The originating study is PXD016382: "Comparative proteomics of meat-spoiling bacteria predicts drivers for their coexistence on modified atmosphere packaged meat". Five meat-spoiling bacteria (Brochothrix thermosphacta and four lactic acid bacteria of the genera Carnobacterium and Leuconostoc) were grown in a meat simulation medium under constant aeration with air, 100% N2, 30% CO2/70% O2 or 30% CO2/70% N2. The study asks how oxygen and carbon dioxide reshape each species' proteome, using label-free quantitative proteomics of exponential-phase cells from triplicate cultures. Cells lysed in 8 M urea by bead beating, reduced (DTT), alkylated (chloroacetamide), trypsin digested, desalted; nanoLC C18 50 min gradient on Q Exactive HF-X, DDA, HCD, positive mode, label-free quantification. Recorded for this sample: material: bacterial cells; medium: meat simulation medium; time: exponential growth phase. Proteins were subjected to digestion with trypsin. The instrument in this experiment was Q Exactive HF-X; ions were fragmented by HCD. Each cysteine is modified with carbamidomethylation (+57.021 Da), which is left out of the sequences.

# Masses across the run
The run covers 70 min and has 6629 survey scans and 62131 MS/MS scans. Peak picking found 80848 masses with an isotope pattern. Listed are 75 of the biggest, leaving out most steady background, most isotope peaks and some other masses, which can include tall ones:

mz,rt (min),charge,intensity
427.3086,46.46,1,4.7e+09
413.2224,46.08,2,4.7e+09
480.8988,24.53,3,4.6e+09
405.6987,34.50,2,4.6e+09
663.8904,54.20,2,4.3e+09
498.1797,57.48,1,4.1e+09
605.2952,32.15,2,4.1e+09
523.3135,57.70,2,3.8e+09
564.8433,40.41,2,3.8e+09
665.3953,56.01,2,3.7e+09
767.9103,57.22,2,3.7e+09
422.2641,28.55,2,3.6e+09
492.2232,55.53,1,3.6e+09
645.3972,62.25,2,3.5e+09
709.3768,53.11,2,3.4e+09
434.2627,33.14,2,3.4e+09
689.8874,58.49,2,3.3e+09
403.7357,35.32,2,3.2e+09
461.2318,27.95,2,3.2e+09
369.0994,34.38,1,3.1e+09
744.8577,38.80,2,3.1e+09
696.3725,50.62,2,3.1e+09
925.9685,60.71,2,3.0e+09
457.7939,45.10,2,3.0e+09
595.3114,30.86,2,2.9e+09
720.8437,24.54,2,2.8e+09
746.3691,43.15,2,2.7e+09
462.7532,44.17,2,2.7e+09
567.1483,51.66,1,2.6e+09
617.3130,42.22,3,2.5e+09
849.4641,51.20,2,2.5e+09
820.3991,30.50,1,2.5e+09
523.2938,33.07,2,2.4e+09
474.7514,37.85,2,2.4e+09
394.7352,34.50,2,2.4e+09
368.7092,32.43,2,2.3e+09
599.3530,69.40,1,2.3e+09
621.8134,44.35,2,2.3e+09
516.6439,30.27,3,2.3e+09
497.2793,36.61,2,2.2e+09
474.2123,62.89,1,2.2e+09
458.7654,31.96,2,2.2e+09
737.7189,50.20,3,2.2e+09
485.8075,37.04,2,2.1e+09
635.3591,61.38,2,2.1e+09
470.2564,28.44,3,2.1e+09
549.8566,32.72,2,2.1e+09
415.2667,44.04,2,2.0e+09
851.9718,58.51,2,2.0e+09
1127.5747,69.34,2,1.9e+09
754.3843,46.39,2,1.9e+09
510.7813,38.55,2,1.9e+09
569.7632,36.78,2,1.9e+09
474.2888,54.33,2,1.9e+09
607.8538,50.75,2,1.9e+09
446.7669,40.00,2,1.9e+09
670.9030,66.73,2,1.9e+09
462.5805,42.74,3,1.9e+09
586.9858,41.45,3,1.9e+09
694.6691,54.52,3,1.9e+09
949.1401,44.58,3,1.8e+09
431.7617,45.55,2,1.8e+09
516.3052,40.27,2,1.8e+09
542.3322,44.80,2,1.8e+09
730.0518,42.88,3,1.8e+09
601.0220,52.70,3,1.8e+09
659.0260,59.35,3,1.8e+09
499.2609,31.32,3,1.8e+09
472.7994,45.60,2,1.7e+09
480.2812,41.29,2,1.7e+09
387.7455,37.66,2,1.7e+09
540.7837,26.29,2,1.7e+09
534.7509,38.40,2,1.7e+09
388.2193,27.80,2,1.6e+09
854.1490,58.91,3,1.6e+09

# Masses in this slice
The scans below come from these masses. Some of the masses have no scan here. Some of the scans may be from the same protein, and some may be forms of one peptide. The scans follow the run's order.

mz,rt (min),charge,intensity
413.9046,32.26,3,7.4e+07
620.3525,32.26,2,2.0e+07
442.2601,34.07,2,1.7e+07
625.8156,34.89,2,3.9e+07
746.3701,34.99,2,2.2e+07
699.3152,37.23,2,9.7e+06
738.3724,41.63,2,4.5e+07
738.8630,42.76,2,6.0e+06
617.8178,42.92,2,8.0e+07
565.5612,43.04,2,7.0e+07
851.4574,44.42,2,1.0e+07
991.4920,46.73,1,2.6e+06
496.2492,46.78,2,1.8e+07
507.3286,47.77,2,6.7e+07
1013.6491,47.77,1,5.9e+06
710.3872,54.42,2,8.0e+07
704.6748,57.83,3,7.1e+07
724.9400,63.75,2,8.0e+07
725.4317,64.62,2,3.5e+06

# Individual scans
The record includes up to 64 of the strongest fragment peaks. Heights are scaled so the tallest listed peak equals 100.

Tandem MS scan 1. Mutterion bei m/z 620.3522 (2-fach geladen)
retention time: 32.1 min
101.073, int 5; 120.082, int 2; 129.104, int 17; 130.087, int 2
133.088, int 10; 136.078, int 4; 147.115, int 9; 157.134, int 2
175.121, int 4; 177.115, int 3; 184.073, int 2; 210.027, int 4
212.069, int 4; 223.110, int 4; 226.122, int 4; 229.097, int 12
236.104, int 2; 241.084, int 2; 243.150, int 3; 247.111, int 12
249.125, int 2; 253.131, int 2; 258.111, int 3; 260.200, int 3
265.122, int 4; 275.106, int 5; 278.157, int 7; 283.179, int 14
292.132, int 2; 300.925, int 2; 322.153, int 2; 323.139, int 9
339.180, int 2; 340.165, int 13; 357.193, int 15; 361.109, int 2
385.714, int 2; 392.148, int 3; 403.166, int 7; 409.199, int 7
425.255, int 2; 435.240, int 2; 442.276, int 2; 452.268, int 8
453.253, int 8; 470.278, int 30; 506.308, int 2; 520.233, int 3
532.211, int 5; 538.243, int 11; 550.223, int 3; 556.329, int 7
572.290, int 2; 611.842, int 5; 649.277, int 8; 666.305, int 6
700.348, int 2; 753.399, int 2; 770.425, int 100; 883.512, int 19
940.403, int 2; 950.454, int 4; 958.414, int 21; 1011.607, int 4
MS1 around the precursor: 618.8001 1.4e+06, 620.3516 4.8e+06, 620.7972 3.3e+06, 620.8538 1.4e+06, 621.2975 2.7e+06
Proposed peptides: {"NNKIPQLQER": 0.90}
Protein: Toxic anion resistance protein (RAK27_13155, A0AAW9JS43)
Marked peaks:
mz,ion
101.07,imm(Q)
175.12,y1
212.07,b2-NH3
226.12,PQ internal
229.10,b2
243.15,NK internal
258.11,QE internal
339.18,b3-H2O
340.17,b3-NH3
357.19,b3
385.71,y6++
452.27,b4-H2O
453.25,b4-NH3
470.28,b4
506.31,y8++
611.84,prec-NH3++
753.40,y6-NH3
770.43,y6
883.51,y7
1011.61,y8

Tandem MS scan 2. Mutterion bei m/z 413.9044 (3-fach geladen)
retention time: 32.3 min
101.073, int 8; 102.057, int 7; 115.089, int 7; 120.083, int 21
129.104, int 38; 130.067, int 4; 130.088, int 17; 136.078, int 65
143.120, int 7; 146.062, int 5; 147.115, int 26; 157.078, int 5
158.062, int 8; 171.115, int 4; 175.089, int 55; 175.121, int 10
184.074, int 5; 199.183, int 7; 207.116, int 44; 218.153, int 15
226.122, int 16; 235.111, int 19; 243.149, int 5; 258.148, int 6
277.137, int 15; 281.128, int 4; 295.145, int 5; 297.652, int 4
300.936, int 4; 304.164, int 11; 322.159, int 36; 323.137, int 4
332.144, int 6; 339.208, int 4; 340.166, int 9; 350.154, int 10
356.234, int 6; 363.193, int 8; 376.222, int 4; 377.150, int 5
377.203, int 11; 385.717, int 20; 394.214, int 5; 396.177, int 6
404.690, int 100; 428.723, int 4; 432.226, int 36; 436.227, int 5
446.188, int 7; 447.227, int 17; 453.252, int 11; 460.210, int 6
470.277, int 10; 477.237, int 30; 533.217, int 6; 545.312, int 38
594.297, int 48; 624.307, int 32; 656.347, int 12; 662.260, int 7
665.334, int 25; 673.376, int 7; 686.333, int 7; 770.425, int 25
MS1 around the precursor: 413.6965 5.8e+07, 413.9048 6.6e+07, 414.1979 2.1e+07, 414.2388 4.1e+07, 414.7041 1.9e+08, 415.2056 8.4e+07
Same neutral mass as scan 1, at another charge and at about the same time. Shared peaks include scan 1's b4, y1, y6 and y6++.
Proposed peptides: {"NNKIPQLQER": 0.95}
Protein: Toxic anion resistance protein (RAK27_13155, A0AAW9JS43)
Marked peaks:
mz,ion
101.07,imm(Q)
102.06,imm(E)
175.12,y1
304.16,y2
340.17,b3-NH3
377.20,y6-NH3++
385.72,y6++
432.23,y3
453.25,b4-NH3
470.28,b4
545.31,y4
656.35,y5-NH3
673.38,y5
770.43,y6

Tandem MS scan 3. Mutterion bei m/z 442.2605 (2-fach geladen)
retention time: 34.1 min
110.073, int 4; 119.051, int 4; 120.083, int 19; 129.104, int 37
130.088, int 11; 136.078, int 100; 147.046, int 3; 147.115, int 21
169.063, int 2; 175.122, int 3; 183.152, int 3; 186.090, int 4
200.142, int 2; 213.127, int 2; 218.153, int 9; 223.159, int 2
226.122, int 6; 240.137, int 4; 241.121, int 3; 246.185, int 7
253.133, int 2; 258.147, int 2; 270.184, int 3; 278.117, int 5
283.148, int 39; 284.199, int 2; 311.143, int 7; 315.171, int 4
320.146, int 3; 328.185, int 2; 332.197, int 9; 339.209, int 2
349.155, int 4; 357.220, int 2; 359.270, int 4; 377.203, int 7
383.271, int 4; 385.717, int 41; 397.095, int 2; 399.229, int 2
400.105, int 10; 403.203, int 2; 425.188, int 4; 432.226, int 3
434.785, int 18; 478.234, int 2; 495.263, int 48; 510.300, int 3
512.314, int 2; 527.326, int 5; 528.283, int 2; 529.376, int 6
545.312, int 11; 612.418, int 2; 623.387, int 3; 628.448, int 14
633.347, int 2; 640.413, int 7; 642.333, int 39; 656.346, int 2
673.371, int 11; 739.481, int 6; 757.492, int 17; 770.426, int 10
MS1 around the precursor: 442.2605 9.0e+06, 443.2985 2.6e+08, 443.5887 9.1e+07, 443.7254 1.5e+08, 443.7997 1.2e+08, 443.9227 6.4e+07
Against scan 1, the neutral mass is about 356.18 Da lighter. Shared peaks include that scan's y1, y6 and y6++.
Proposed peptides: {"IPQLQER": 0.98}
Protein: Toxic anion resistance protein (RAK27_13155, A0AAW9JS43)
Marked peaks:
mz,ion
175.12,y1
183.15,a2
328.19,y5-H2O++
339.21,b3
377.20,y6-NH3++
385.72,y6++
432.23,y3
528.28,y4-NH3
545.31,y4
656.35,y5-NH3
673.37,y5
770.43,y6

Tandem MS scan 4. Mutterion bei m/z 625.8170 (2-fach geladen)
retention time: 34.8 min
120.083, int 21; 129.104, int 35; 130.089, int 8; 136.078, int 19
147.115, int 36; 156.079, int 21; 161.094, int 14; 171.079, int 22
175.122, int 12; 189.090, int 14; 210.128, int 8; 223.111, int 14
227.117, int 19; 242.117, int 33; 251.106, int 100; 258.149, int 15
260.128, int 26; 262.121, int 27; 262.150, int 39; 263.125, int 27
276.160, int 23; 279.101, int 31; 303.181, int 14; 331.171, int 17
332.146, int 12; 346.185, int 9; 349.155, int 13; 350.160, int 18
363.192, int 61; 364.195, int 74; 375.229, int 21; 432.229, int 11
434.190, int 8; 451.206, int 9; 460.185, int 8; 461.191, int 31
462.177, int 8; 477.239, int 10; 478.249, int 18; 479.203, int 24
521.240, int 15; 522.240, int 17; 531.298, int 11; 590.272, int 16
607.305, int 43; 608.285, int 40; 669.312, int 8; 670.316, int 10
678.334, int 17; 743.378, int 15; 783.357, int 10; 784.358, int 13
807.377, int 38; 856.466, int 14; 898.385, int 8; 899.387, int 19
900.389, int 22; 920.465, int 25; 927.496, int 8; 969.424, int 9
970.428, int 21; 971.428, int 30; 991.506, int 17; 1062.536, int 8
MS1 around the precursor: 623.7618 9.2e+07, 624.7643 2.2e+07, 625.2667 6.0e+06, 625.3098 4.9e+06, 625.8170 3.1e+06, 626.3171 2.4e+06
Proposed peptides: {"TSAALEM(+15.99)VEQR": 0.99}
Protein: Toxic anion resistance protein (RAK27_13155, A0AAW9JS43)
Marked peaks:
mz,ion
161.09,a2
171.08,b2-H2O
175.12,y1
189.09,b2
242.12,b3-H2O
260.13,b3
303.18,y2
331.17,b4
432.23,y3
531.30,y4
678.33,y5
743.38,y6-CH4SO
807.38,y6
856.47,y7-CH4SO
920.47,y7
991.51,y8
1062.54,y9

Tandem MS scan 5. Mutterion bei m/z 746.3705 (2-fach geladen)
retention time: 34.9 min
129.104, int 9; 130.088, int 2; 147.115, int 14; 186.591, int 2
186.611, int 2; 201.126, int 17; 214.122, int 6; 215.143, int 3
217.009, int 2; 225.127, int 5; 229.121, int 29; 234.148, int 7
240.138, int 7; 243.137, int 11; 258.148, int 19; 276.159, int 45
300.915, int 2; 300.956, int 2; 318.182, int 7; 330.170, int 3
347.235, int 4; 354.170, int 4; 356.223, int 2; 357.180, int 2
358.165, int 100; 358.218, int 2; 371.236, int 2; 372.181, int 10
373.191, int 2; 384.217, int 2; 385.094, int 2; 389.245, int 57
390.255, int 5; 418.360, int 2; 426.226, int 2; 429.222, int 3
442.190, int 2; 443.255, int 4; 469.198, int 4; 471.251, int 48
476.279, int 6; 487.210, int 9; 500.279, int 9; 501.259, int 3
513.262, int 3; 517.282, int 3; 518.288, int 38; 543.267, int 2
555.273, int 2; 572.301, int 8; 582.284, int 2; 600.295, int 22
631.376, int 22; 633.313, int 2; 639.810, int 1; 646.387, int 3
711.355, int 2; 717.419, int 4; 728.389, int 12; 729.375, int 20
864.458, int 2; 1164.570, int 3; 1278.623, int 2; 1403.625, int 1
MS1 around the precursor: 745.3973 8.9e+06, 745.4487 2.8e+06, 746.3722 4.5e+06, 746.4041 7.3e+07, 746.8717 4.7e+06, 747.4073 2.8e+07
Proposed peptides: {"VNNGDQM(+15.99)AGIELSK": 0.90}
Protein: Toxic anion resistance protein (RAK27_13155, A0AAW9JS43)
Marked peaks:
mz,ion
129.10,y1-H2O
130.09,y1-NH3
147.12,y1
214.12,b2
234.15,y2
347.24,y3
476.28,y4
639.81,y12++
646.39,y6
717.42,y7
864.46,y8
1164.57,y11
1278.62,y12

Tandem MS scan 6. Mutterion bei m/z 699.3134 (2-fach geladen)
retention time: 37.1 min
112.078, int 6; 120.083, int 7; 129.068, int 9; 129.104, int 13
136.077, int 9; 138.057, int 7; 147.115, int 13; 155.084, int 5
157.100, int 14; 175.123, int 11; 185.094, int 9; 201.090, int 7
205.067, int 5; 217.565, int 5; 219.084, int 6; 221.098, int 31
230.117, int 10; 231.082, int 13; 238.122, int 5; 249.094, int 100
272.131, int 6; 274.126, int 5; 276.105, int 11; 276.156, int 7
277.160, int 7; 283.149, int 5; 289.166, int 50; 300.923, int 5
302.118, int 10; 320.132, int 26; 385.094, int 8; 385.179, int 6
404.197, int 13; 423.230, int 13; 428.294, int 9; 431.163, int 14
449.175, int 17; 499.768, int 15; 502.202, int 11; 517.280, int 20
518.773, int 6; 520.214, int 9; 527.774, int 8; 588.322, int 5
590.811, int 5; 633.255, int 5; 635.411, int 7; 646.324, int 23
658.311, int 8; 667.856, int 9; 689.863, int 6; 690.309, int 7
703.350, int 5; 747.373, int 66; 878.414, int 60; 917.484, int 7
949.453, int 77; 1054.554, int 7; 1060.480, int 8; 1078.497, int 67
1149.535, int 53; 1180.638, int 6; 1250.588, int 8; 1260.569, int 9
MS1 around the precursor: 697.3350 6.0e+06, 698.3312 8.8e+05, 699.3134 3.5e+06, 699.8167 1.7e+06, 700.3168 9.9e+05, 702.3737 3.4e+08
Proposed peptides: {"M(+15.99)TAEAMTELDNR": 0.99}
Protein: Toxic anion resistance protein (RAK27_13155, A0AAW9JS43)
Marked peaks:
mz,ion
175.12,y1
185.09,b2-CH4SO
201.09,AE internal
221.10,a2
231.08,b2-H2O
249.09,b2
289.17,y2
302.12,b3-H2O
320.13,b3
385.18,b4-CH4SO
404.20,y3
431.16,b4-H2O
449.18,b4
502.20,b5-H2O
517.28,y4
520.21,b5
646.32,y5
690.31,prec-H2O++
747.37,y6
878.41,y7
949.45,y8
1060.48,y9-H2O
1078.50,y9
1149.54,y10
1250.59,y11

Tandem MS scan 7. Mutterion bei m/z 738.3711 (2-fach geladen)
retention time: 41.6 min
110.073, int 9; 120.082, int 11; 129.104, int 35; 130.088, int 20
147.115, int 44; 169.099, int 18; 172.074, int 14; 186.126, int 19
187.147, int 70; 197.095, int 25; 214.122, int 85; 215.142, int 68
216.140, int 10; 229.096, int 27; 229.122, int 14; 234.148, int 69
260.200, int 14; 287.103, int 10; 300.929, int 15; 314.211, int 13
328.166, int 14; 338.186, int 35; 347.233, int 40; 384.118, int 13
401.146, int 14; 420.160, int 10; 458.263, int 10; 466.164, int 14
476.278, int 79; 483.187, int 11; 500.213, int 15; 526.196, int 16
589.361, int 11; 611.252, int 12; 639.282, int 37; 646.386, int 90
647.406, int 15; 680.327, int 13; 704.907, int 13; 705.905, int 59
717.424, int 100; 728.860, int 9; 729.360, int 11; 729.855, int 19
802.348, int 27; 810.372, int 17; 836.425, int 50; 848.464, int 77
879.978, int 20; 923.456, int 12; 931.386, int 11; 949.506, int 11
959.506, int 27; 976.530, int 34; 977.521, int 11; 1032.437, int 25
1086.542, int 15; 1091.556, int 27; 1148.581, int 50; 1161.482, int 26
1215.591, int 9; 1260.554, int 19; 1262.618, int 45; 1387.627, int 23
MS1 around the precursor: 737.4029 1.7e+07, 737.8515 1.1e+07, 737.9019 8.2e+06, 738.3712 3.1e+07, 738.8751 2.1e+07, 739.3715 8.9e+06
Compared with scan 5, this peptide measures about 16.00 Da lighter. Shared peaks include that scan's b2, y1, y2, y3, y4, y6 and y7. Moved by the same mass: scan 5's y8 to 848.46, y11 to 1148.58, y12 to 1262.62.
Proposed peptides: {"VNNGDQMAGIELSK": 0.99}
Protein: Toxic anion resistance protein (RAK27_13155, A0AAW9JS43)
Marked peaks:
mz,ion
129.10,y1-H2O
130.09,y1-NH3
147.12,y1
172.07,NG internal
186.13,a2
197.10,b2-NH3
214.12,b2
216.14,y2-H2O
229.10,NN internal
234.15,y2
287.10,NGD internal
328.17,b3
347.23,y3
401.15,NNGD internal
458.26,y4-H2O
476.28,y4
483.19,b5-NH3
500.21,b5
589.36,y5
611.25,b6-NH3
646.39,y6
680.33,y13-NH3++
717.42,y7
729.36,prec-H2O++
729.86,prec-NH3++
848.46,y8
959.51,y9-NH3
976.53,y9
1091.56,y10
1148.58,y11
1262.62,y12

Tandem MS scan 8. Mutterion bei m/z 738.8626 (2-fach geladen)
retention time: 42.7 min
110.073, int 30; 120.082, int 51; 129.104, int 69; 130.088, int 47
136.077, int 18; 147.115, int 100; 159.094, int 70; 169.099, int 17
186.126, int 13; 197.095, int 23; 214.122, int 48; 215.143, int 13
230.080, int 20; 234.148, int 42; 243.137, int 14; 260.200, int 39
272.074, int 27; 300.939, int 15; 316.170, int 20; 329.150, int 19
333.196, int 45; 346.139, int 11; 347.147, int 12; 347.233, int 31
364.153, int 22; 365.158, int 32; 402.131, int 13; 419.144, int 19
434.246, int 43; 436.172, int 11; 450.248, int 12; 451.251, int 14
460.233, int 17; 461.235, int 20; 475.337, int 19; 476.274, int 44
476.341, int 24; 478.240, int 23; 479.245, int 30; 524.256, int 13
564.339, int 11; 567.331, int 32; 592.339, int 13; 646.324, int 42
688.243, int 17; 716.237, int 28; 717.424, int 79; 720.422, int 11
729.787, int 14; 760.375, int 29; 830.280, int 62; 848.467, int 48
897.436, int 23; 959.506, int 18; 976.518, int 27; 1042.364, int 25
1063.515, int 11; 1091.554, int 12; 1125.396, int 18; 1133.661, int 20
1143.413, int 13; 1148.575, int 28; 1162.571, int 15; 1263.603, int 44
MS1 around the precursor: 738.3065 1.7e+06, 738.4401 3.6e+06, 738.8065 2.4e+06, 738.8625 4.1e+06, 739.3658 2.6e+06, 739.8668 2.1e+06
Against scan 7, this peptide measures about 0.98 Da heavier. Shared peaks include that scan's y2, y3, y4, y7, y8, y9, y10 and y11. Moved by the same mass: that scan's b3 to 329.15, y12 to 1263.60.
Proposed peptides: {"VNN(+0.98)GDQMAGIELSK": 0.99}
Protein: Toxic anion resistance protein (RAK27_13155, A0AAW9JS43)
Marked peaks:
mz,ion
129.10,y1-H2O
130.09,y1-NH3
147.12,y1
186.13,a2
197.10,b2-NH3
214.12,b2
234.15,y2
329.15,b3
347.23,y3
402.13,NN(+0.98)GD internal
476.27,y4
717.42,y7
848.47,y8
959.51,y9-NH3
976.52,y9
1091.55,y10
1148.58,y11
1263.60,y12

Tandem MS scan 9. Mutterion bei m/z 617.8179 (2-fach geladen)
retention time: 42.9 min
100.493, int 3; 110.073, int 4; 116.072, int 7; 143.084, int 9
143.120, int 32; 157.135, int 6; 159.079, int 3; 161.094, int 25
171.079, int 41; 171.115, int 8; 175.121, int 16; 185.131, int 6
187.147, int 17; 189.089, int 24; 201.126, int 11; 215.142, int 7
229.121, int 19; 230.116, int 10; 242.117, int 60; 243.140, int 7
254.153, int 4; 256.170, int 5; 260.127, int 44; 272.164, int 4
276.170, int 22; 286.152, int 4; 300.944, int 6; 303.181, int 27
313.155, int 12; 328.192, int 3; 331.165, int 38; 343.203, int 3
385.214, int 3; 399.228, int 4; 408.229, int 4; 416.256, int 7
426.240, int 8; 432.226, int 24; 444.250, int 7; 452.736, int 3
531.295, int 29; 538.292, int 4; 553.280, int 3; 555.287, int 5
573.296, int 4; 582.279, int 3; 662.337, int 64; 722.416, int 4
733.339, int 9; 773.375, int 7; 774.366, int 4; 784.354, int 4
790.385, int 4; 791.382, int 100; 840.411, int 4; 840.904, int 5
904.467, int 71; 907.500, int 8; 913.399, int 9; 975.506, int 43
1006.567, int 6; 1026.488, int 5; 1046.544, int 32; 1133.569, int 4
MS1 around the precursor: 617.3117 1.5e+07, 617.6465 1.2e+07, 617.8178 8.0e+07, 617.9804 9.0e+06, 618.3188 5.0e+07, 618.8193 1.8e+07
Compared with scan 4, the neutral mass is about 16.00 Da lighter. Recurring here: scan 4's b2, b3, b4, y1, y2, y3 and y4. Shifted by that mass: scan 4's y5 to 662.34, y6 to 791.38, y7 to 904.47, y8 to 975.51, y9 to 1046.54.
Proposed peptides: {"TSAALEMVEQR": 0.99}
Protein: Toxic anion resistance protein (RAK27_13155, A0AAW9JS43)
Marked peaks:
mz,ion
143.08,AA internal
157.14,AL-CO internal
159.08,SA internal
161.09,a2
171.08,b2-H2O
175.12,y1
185.13,AL internal
189.09,b2
230.12,SAA internal
242.12,b3-H2O
256.17,AAL internal
260.13,b3
286.15,y2-NH3
303.18,y2
313.16,b4-H2O
331.17,b4
343.20,SAAL internal
416.26,a5
426.24,b5-H2O
432.23,y3
444.25,b5
452.74,y7++
531.30,y4
555.29,b6-H2O
573.30,b6
662.34,y5
773.38,y6-H2O
791.38,y6
904.47,y7
975.51,y8
1046.54,y9
1133.57,y10
Probably mixed in: VEVGQAIYVEK/2 at m/z 617.85, with b2 229.12, b3 328.19, b4 385.21, y4 538.29, y6 722.42, y8 907.50, y9 1006.57

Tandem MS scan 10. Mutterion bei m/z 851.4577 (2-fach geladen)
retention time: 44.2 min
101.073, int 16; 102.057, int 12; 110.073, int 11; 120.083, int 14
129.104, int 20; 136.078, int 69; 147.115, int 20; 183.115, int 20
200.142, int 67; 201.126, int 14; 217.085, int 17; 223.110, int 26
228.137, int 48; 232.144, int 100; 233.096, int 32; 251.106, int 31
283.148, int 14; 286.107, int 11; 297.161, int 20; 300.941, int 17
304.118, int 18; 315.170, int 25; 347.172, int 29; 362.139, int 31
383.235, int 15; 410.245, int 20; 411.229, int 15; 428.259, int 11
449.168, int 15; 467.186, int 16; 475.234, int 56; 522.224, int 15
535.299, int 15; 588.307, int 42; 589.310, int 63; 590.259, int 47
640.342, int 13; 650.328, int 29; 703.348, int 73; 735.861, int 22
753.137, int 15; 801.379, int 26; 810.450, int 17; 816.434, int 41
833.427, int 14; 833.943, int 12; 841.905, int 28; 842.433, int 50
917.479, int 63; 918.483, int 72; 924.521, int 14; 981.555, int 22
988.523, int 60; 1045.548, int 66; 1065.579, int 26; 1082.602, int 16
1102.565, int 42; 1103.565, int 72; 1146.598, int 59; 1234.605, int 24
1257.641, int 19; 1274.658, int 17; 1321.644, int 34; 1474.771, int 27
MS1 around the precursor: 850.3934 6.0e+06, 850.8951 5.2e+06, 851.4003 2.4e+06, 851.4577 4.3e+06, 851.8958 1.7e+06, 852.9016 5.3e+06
Proposed peptides: {"QVSLQTGPQIDM(+15.99)LQK": 0.99}
Protein: Toxic anion resistance protein (RAK27_13155, A0AAW9JS43)
Marked peaks:
mz,ion
101.07,a1
129.10,y1-H2O
147.12,y1
200.14,a2
228.14,b2
297.16,b3-H2O
315.17,b3
410.25,b4-H2O
411.23,b4-NH3
428.26,b4
535.30,y4
640.34,b6-NH3
650.33,y5
924.52,y8-CH4SO
981.56,y9-CH4SO
988.52,y8
1045.55,y9
1082.60,y10-CH4SO
1146.60,y10
1257.64,y11-NH3
1274.66,y11
1474.77,y13
Probably mixed in: YSESMNATILDENGR/2 at m/z 850.39, with y2 232.14, b2 251.11, b4 467.19, y4 475.23, y5 590.26, y6 703.35, y7 816.43, y8 917.48, y10 1102.57

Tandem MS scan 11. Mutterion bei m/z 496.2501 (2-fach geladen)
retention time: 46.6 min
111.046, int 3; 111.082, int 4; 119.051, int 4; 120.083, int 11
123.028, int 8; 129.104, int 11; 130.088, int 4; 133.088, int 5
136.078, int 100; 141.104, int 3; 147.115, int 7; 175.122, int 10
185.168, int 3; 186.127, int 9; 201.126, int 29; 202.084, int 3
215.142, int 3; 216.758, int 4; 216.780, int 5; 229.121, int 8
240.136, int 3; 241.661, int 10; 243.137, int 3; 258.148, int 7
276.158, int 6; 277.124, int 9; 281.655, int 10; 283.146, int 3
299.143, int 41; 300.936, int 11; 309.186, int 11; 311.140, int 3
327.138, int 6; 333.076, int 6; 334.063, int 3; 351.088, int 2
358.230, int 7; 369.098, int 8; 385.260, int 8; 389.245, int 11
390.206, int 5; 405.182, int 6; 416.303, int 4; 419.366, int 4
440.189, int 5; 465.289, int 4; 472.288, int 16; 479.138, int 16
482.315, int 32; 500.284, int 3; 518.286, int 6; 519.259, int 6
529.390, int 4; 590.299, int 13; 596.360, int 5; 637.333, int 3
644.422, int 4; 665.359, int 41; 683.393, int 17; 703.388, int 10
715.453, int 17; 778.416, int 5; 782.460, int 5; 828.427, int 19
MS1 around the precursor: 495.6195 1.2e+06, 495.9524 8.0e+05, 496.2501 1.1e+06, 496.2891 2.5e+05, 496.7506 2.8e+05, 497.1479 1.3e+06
Proposed peptides: {"YYFELEK": 0.99}
Protein: Toxic anion resistance protein (RAK27_13155, A0AAW9JS43)
Marked peaks:
mz,ion
120.08,imm(F)
129.10,y1-H2O
130.09,y1-NH3
136.08,imm(Y)
147.12,y1
258.15,y2-H2O
276.16,y2
299.14,a2
327.14,b2
389.25,y3
390.21,FEL internal
440.19,YFE internal
518.29,y4
665.36,y5
828.43,y6
Probably mixed in: GKDFAAIVSNPPIR/3 at m/z 495.62, with y1 175.12, b2 186.13, y3 385.26, y4 482.32, b5 519.26, b6 590.30, y5 596.36, y6 683.39, b7 703.39, y7 782.46

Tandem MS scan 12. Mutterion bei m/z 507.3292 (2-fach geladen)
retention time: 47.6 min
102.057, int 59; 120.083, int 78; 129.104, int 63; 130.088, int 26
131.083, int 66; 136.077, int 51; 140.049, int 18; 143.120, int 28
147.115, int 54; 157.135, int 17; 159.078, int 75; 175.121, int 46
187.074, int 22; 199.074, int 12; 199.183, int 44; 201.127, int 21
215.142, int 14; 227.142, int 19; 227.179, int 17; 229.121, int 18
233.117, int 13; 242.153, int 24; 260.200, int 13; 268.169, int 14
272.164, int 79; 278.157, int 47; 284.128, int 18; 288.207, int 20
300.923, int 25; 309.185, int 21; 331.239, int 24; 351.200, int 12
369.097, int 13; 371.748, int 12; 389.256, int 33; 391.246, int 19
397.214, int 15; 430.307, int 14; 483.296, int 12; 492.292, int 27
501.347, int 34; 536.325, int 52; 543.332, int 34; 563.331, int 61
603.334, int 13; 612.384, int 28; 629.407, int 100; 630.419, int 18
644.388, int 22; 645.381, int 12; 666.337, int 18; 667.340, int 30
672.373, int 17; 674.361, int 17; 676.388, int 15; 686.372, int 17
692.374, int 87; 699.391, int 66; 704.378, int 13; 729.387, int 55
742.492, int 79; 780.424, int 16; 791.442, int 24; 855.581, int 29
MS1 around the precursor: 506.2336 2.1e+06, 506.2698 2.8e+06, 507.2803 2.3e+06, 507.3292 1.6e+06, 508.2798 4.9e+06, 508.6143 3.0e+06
Proposed peptides: {"SALIQAVAIK": 0.99}
Protein: Toxic anion resistance protein (RAK27_13155, A0AAW9JS43)
Marked peaks:
mz,ion
129.10,y1-H2O
130.09,y1-NH3
131.08,a2
147.12,y1
159.08,b2
242.15,AVA internal
260.20,y2
272.16,b3
331.24,y3
371.75,y7++
430.31,y4
501.35,y5
612.38,y6-NH3
629.41,y6
742.49,y7
855.58,y8
Probably mixed in: LKDSVGEVEATLMK/3 at m/z 507.28, with y2 278.16, y4 492.29, y5 563.33, y6 692.37, b7 729.39, y7 791.44

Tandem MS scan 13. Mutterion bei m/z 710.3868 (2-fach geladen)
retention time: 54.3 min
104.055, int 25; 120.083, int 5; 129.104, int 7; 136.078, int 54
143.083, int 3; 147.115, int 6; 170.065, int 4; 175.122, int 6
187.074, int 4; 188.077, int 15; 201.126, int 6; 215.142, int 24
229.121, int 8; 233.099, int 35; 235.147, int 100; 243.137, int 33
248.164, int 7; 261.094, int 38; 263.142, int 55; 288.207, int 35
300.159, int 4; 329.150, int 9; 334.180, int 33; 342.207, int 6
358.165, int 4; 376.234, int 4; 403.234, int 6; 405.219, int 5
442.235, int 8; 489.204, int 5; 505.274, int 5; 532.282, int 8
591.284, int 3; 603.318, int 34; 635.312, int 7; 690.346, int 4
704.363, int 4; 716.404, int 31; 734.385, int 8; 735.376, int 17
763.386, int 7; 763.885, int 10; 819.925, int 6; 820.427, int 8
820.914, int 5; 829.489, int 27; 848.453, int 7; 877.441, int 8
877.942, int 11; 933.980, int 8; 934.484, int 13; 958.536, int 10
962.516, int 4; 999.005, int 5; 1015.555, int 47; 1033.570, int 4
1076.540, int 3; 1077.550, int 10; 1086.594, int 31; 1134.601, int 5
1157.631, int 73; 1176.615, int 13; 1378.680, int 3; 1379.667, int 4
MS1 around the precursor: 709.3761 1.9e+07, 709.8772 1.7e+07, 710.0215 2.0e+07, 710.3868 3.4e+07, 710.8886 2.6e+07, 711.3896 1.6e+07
Proposed peptides: {"YVAAGELIAEDLR": 0.99}
Protein: Toxic anion resistance protein (RAK27_13155, A0AAW9JS43)
Marked peaks:
mz,ion
136.08,imm(Y)
143.08,AA internal
175.12,y1
187.07,GE internal
201.13,DL-CO internal
229.12,DL internal
235.15,a2
263.14,b2
288.21,y2
300.16,GEL internal
329.15,AAGE internal
334.18,b3
358.17,EDL internal
403.23,y3
405.22,b4
532.28,y4
591.28,b6
603.32,y5
716.40,y6
829.49,y7
958.54,y8
1015.56,y9
1086.59,y10
1157.63,y11
Probably mixed in: IEVDNIVMEEVK/2 at m/z 709.37, with y1 147.12, b2 243.14, b3 342.21, y5 635.31, y6 734.39, y9 1076.54

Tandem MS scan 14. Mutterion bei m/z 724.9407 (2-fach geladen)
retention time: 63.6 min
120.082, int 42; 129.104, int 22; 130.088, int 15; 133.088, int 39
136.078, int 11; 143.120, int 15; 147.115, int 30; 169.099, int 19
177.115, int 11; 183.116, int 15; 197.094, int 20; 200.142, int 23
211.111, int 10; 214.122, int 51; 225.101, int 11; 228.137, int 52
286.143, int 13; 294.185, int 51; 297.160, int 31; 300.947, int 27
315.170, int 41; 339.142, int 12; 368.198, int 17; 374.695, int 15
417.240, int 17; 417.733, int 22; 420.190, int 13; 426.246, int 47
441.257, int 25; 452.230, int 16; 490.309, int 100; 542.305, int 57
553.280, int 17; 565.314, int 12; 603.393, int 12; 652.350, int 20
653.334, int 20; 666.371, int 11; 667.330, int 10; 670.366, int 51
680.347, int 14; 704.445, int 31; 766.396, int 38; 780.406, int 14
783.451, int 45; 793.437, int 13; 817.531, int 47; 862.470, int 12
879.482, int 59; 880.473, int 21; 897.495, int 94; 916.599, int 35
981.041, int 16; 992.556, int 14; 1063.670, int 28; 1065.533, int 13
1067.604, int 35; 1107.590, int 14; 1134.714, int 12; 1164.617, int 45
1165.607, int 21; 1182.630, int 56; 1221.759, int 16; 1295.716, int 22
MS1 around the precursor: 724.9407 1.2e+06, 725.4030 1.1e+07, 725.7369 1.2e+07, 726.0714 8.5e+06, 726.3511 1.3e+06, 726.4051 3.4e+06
Proposed peptides: {"INSAFVITIPVFK": 0.99}
Protein: Toxic anion resistance protein (RAK27_13155, A0AAW9JS43)
Marked peaks:
mz,ion
120.08,imm(F)
129.10,y1-H2O
130.09,y1-NH3
147.12,y1
200.14,a2
211.11,b2-NH3
228.14,b2
294.19,y2
297.16,b3-H2O
315.17,b3
368.20,b4-H2O
420.19,NSAF internal
490.31,y4
603.39,y5
704.45,y6
817.53,y7
916.60,y8
1063.67,y9
1134.71,y10

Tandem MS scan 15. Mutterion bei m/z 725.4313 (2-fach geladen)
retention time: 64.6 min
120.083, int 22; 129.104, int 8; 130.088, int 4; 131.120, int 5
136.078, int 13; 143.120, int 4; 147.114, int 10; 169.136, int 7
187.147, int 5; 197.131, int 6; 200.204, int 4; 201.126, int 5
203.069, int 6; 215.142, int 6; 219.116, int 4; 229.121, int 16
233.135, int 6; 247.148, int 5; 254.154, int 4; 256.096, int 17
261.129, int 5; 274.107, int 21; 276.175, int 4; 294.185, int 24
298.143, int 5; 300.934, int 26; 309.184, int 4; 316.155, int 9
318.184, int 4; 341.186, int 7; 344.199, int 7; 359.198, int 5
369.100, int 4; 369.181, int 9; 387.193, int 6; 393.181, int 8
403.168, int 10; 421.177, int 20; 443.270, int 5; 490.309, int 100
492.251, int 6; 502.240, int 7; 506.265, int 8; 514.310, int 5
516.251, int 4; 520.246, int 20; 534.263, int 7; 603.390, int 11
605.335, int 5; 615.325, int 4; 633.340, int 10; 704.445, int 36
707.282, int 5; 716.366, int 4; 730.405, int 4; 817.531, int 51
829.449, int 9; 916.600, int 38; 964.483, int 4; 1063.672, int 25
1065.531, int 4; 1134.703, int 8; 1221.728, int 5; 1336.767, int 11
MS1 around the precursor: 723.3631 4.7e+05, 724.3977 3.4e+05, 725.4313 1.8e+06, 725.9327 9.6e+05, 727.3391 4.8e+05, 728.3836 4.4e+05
Relative to scan 14, this peptide measures about 0.98 Da heavier. Shared peaks include that scan's y2, y4, y5, y6, y7, y8, y9 and y10. Shifted by that mass: that scan's b2 to 229.12, b3 to 316.16.
Proposed peptides: {"IN(+0.98)SAFVITIPVFK": 0.99}
Protein: Toxic anion resistance protein (RAK27_13155, A0AAW9JS43)
Marked peaks:
mz,ion
120.08,imm(F)
129.10,y1-H2O
130.09,y1-NH3
147.11,y1
169.14,PV-CO internal
187.15,IT-CO internal
197.13,PV internal
201.13,a2
203.07,N(+0.98)S internal
215.14,IT internal
219.12,AF internal
229.12,b2
247.15,FV internal
256.10,N(+0.98)SA-H2O internal
274.11,N(+0.98)SA internal
276.18,y2-H2O
294.19,y2
298.14,b3-H2O
316.16,b3
318.18,AFV internal
344.20,PVF internal
359.20,a4
369.18,b4-H2O
387.19,b4
421.18,N(+0.98)SAF internal
490.31,y4
506.27,a5
516.25,b5-H2O
534.26,b5
603.39,y5
605.34,a6
615.33,b6-H2O
633.34,b6
704.45,y6
817.53,y7
829.45,b8-H2O
916.60,y8
1063.67,y9
1134.70,y10
1221.73,y11
1336.77,y12

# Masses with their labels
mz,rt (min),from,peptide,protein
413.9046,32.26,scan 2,NNKIPQLQER,Toxic anion resistance protein (A0AAW9JS43)
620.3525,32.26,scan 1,NNKIPQLQER,Toxic anion resistance protein (A0AAW9JS43)
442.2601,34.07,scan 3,IPQLQER,Toxic anion resistance protein (A0AAW9JS43)
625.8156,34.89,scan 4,TSAALEM(+15.99)VEQR,Toxic anion resistance protein (A0AAW9JS43)
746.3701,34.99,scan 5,VNNGDQM(+15.99)AGIELSK,Toxic anion resistance protein (A0AAW9JS43)
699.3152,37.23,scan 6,M(+15.99)TAEAMTELDNR,Toxic anion resistance protein (A0AAW9JS43)
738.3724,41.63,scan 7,VNNGDQMAGIELSK,Toxic anion resistance protein (A0AAW9JS43)
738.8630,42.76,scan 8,VNN(+0.98)GDQMAGIELSK,Toxic anion resistance protein (A0AAW9JS43)
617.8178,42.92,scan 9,TSAALEMVEQR,Toxic anion resistance protein (A0AAW9JS43)
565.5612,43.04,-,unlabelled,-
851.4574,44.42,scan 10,QVSLQTGPQIDM(+15.99)LQK,Toxic anion resistance protein (A0AAW9JS43)
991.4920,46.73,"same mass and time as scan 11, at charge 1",YYFELEK,Toxic anion resistance protein (A0AAW9JS43)
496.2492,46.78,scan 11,YYFELEK,Toxic anion resistance protein (A0AAW9JS43)
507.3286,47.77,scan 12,SALIQAVAIK,Toxic anion resistance protein (A0AAW9JS43)
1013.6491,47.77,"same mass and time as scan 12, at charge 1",SALIQAVAIK,Toxic anion resistance protein (A0AAW9JS43)
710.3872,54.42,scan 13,YVAAGELIAEDLR,Toxic anion resistance protein (A0AAW9JS43)
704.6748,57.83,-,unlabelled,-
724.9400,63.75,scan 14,INSAFVITIPVFK,Toxic anion resistance protein (A0AAW9JS43)
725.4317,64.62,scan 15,IN(+0.98)SAFVITIPVFK,Toxic anion resistance protein (A0AAW9JS43)

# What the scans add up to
- Scans 1, 2, 3, 4, 5, 6, 7, 8, 9, 10, 11, 12, 13, 14 and 15: 10 peptides of Toxic anion resistance protein (RAK27_13155, A0AAW9JS43). These scans cover residues 165-219, 228-242, 251-273 and 277-288 of its 367 residues.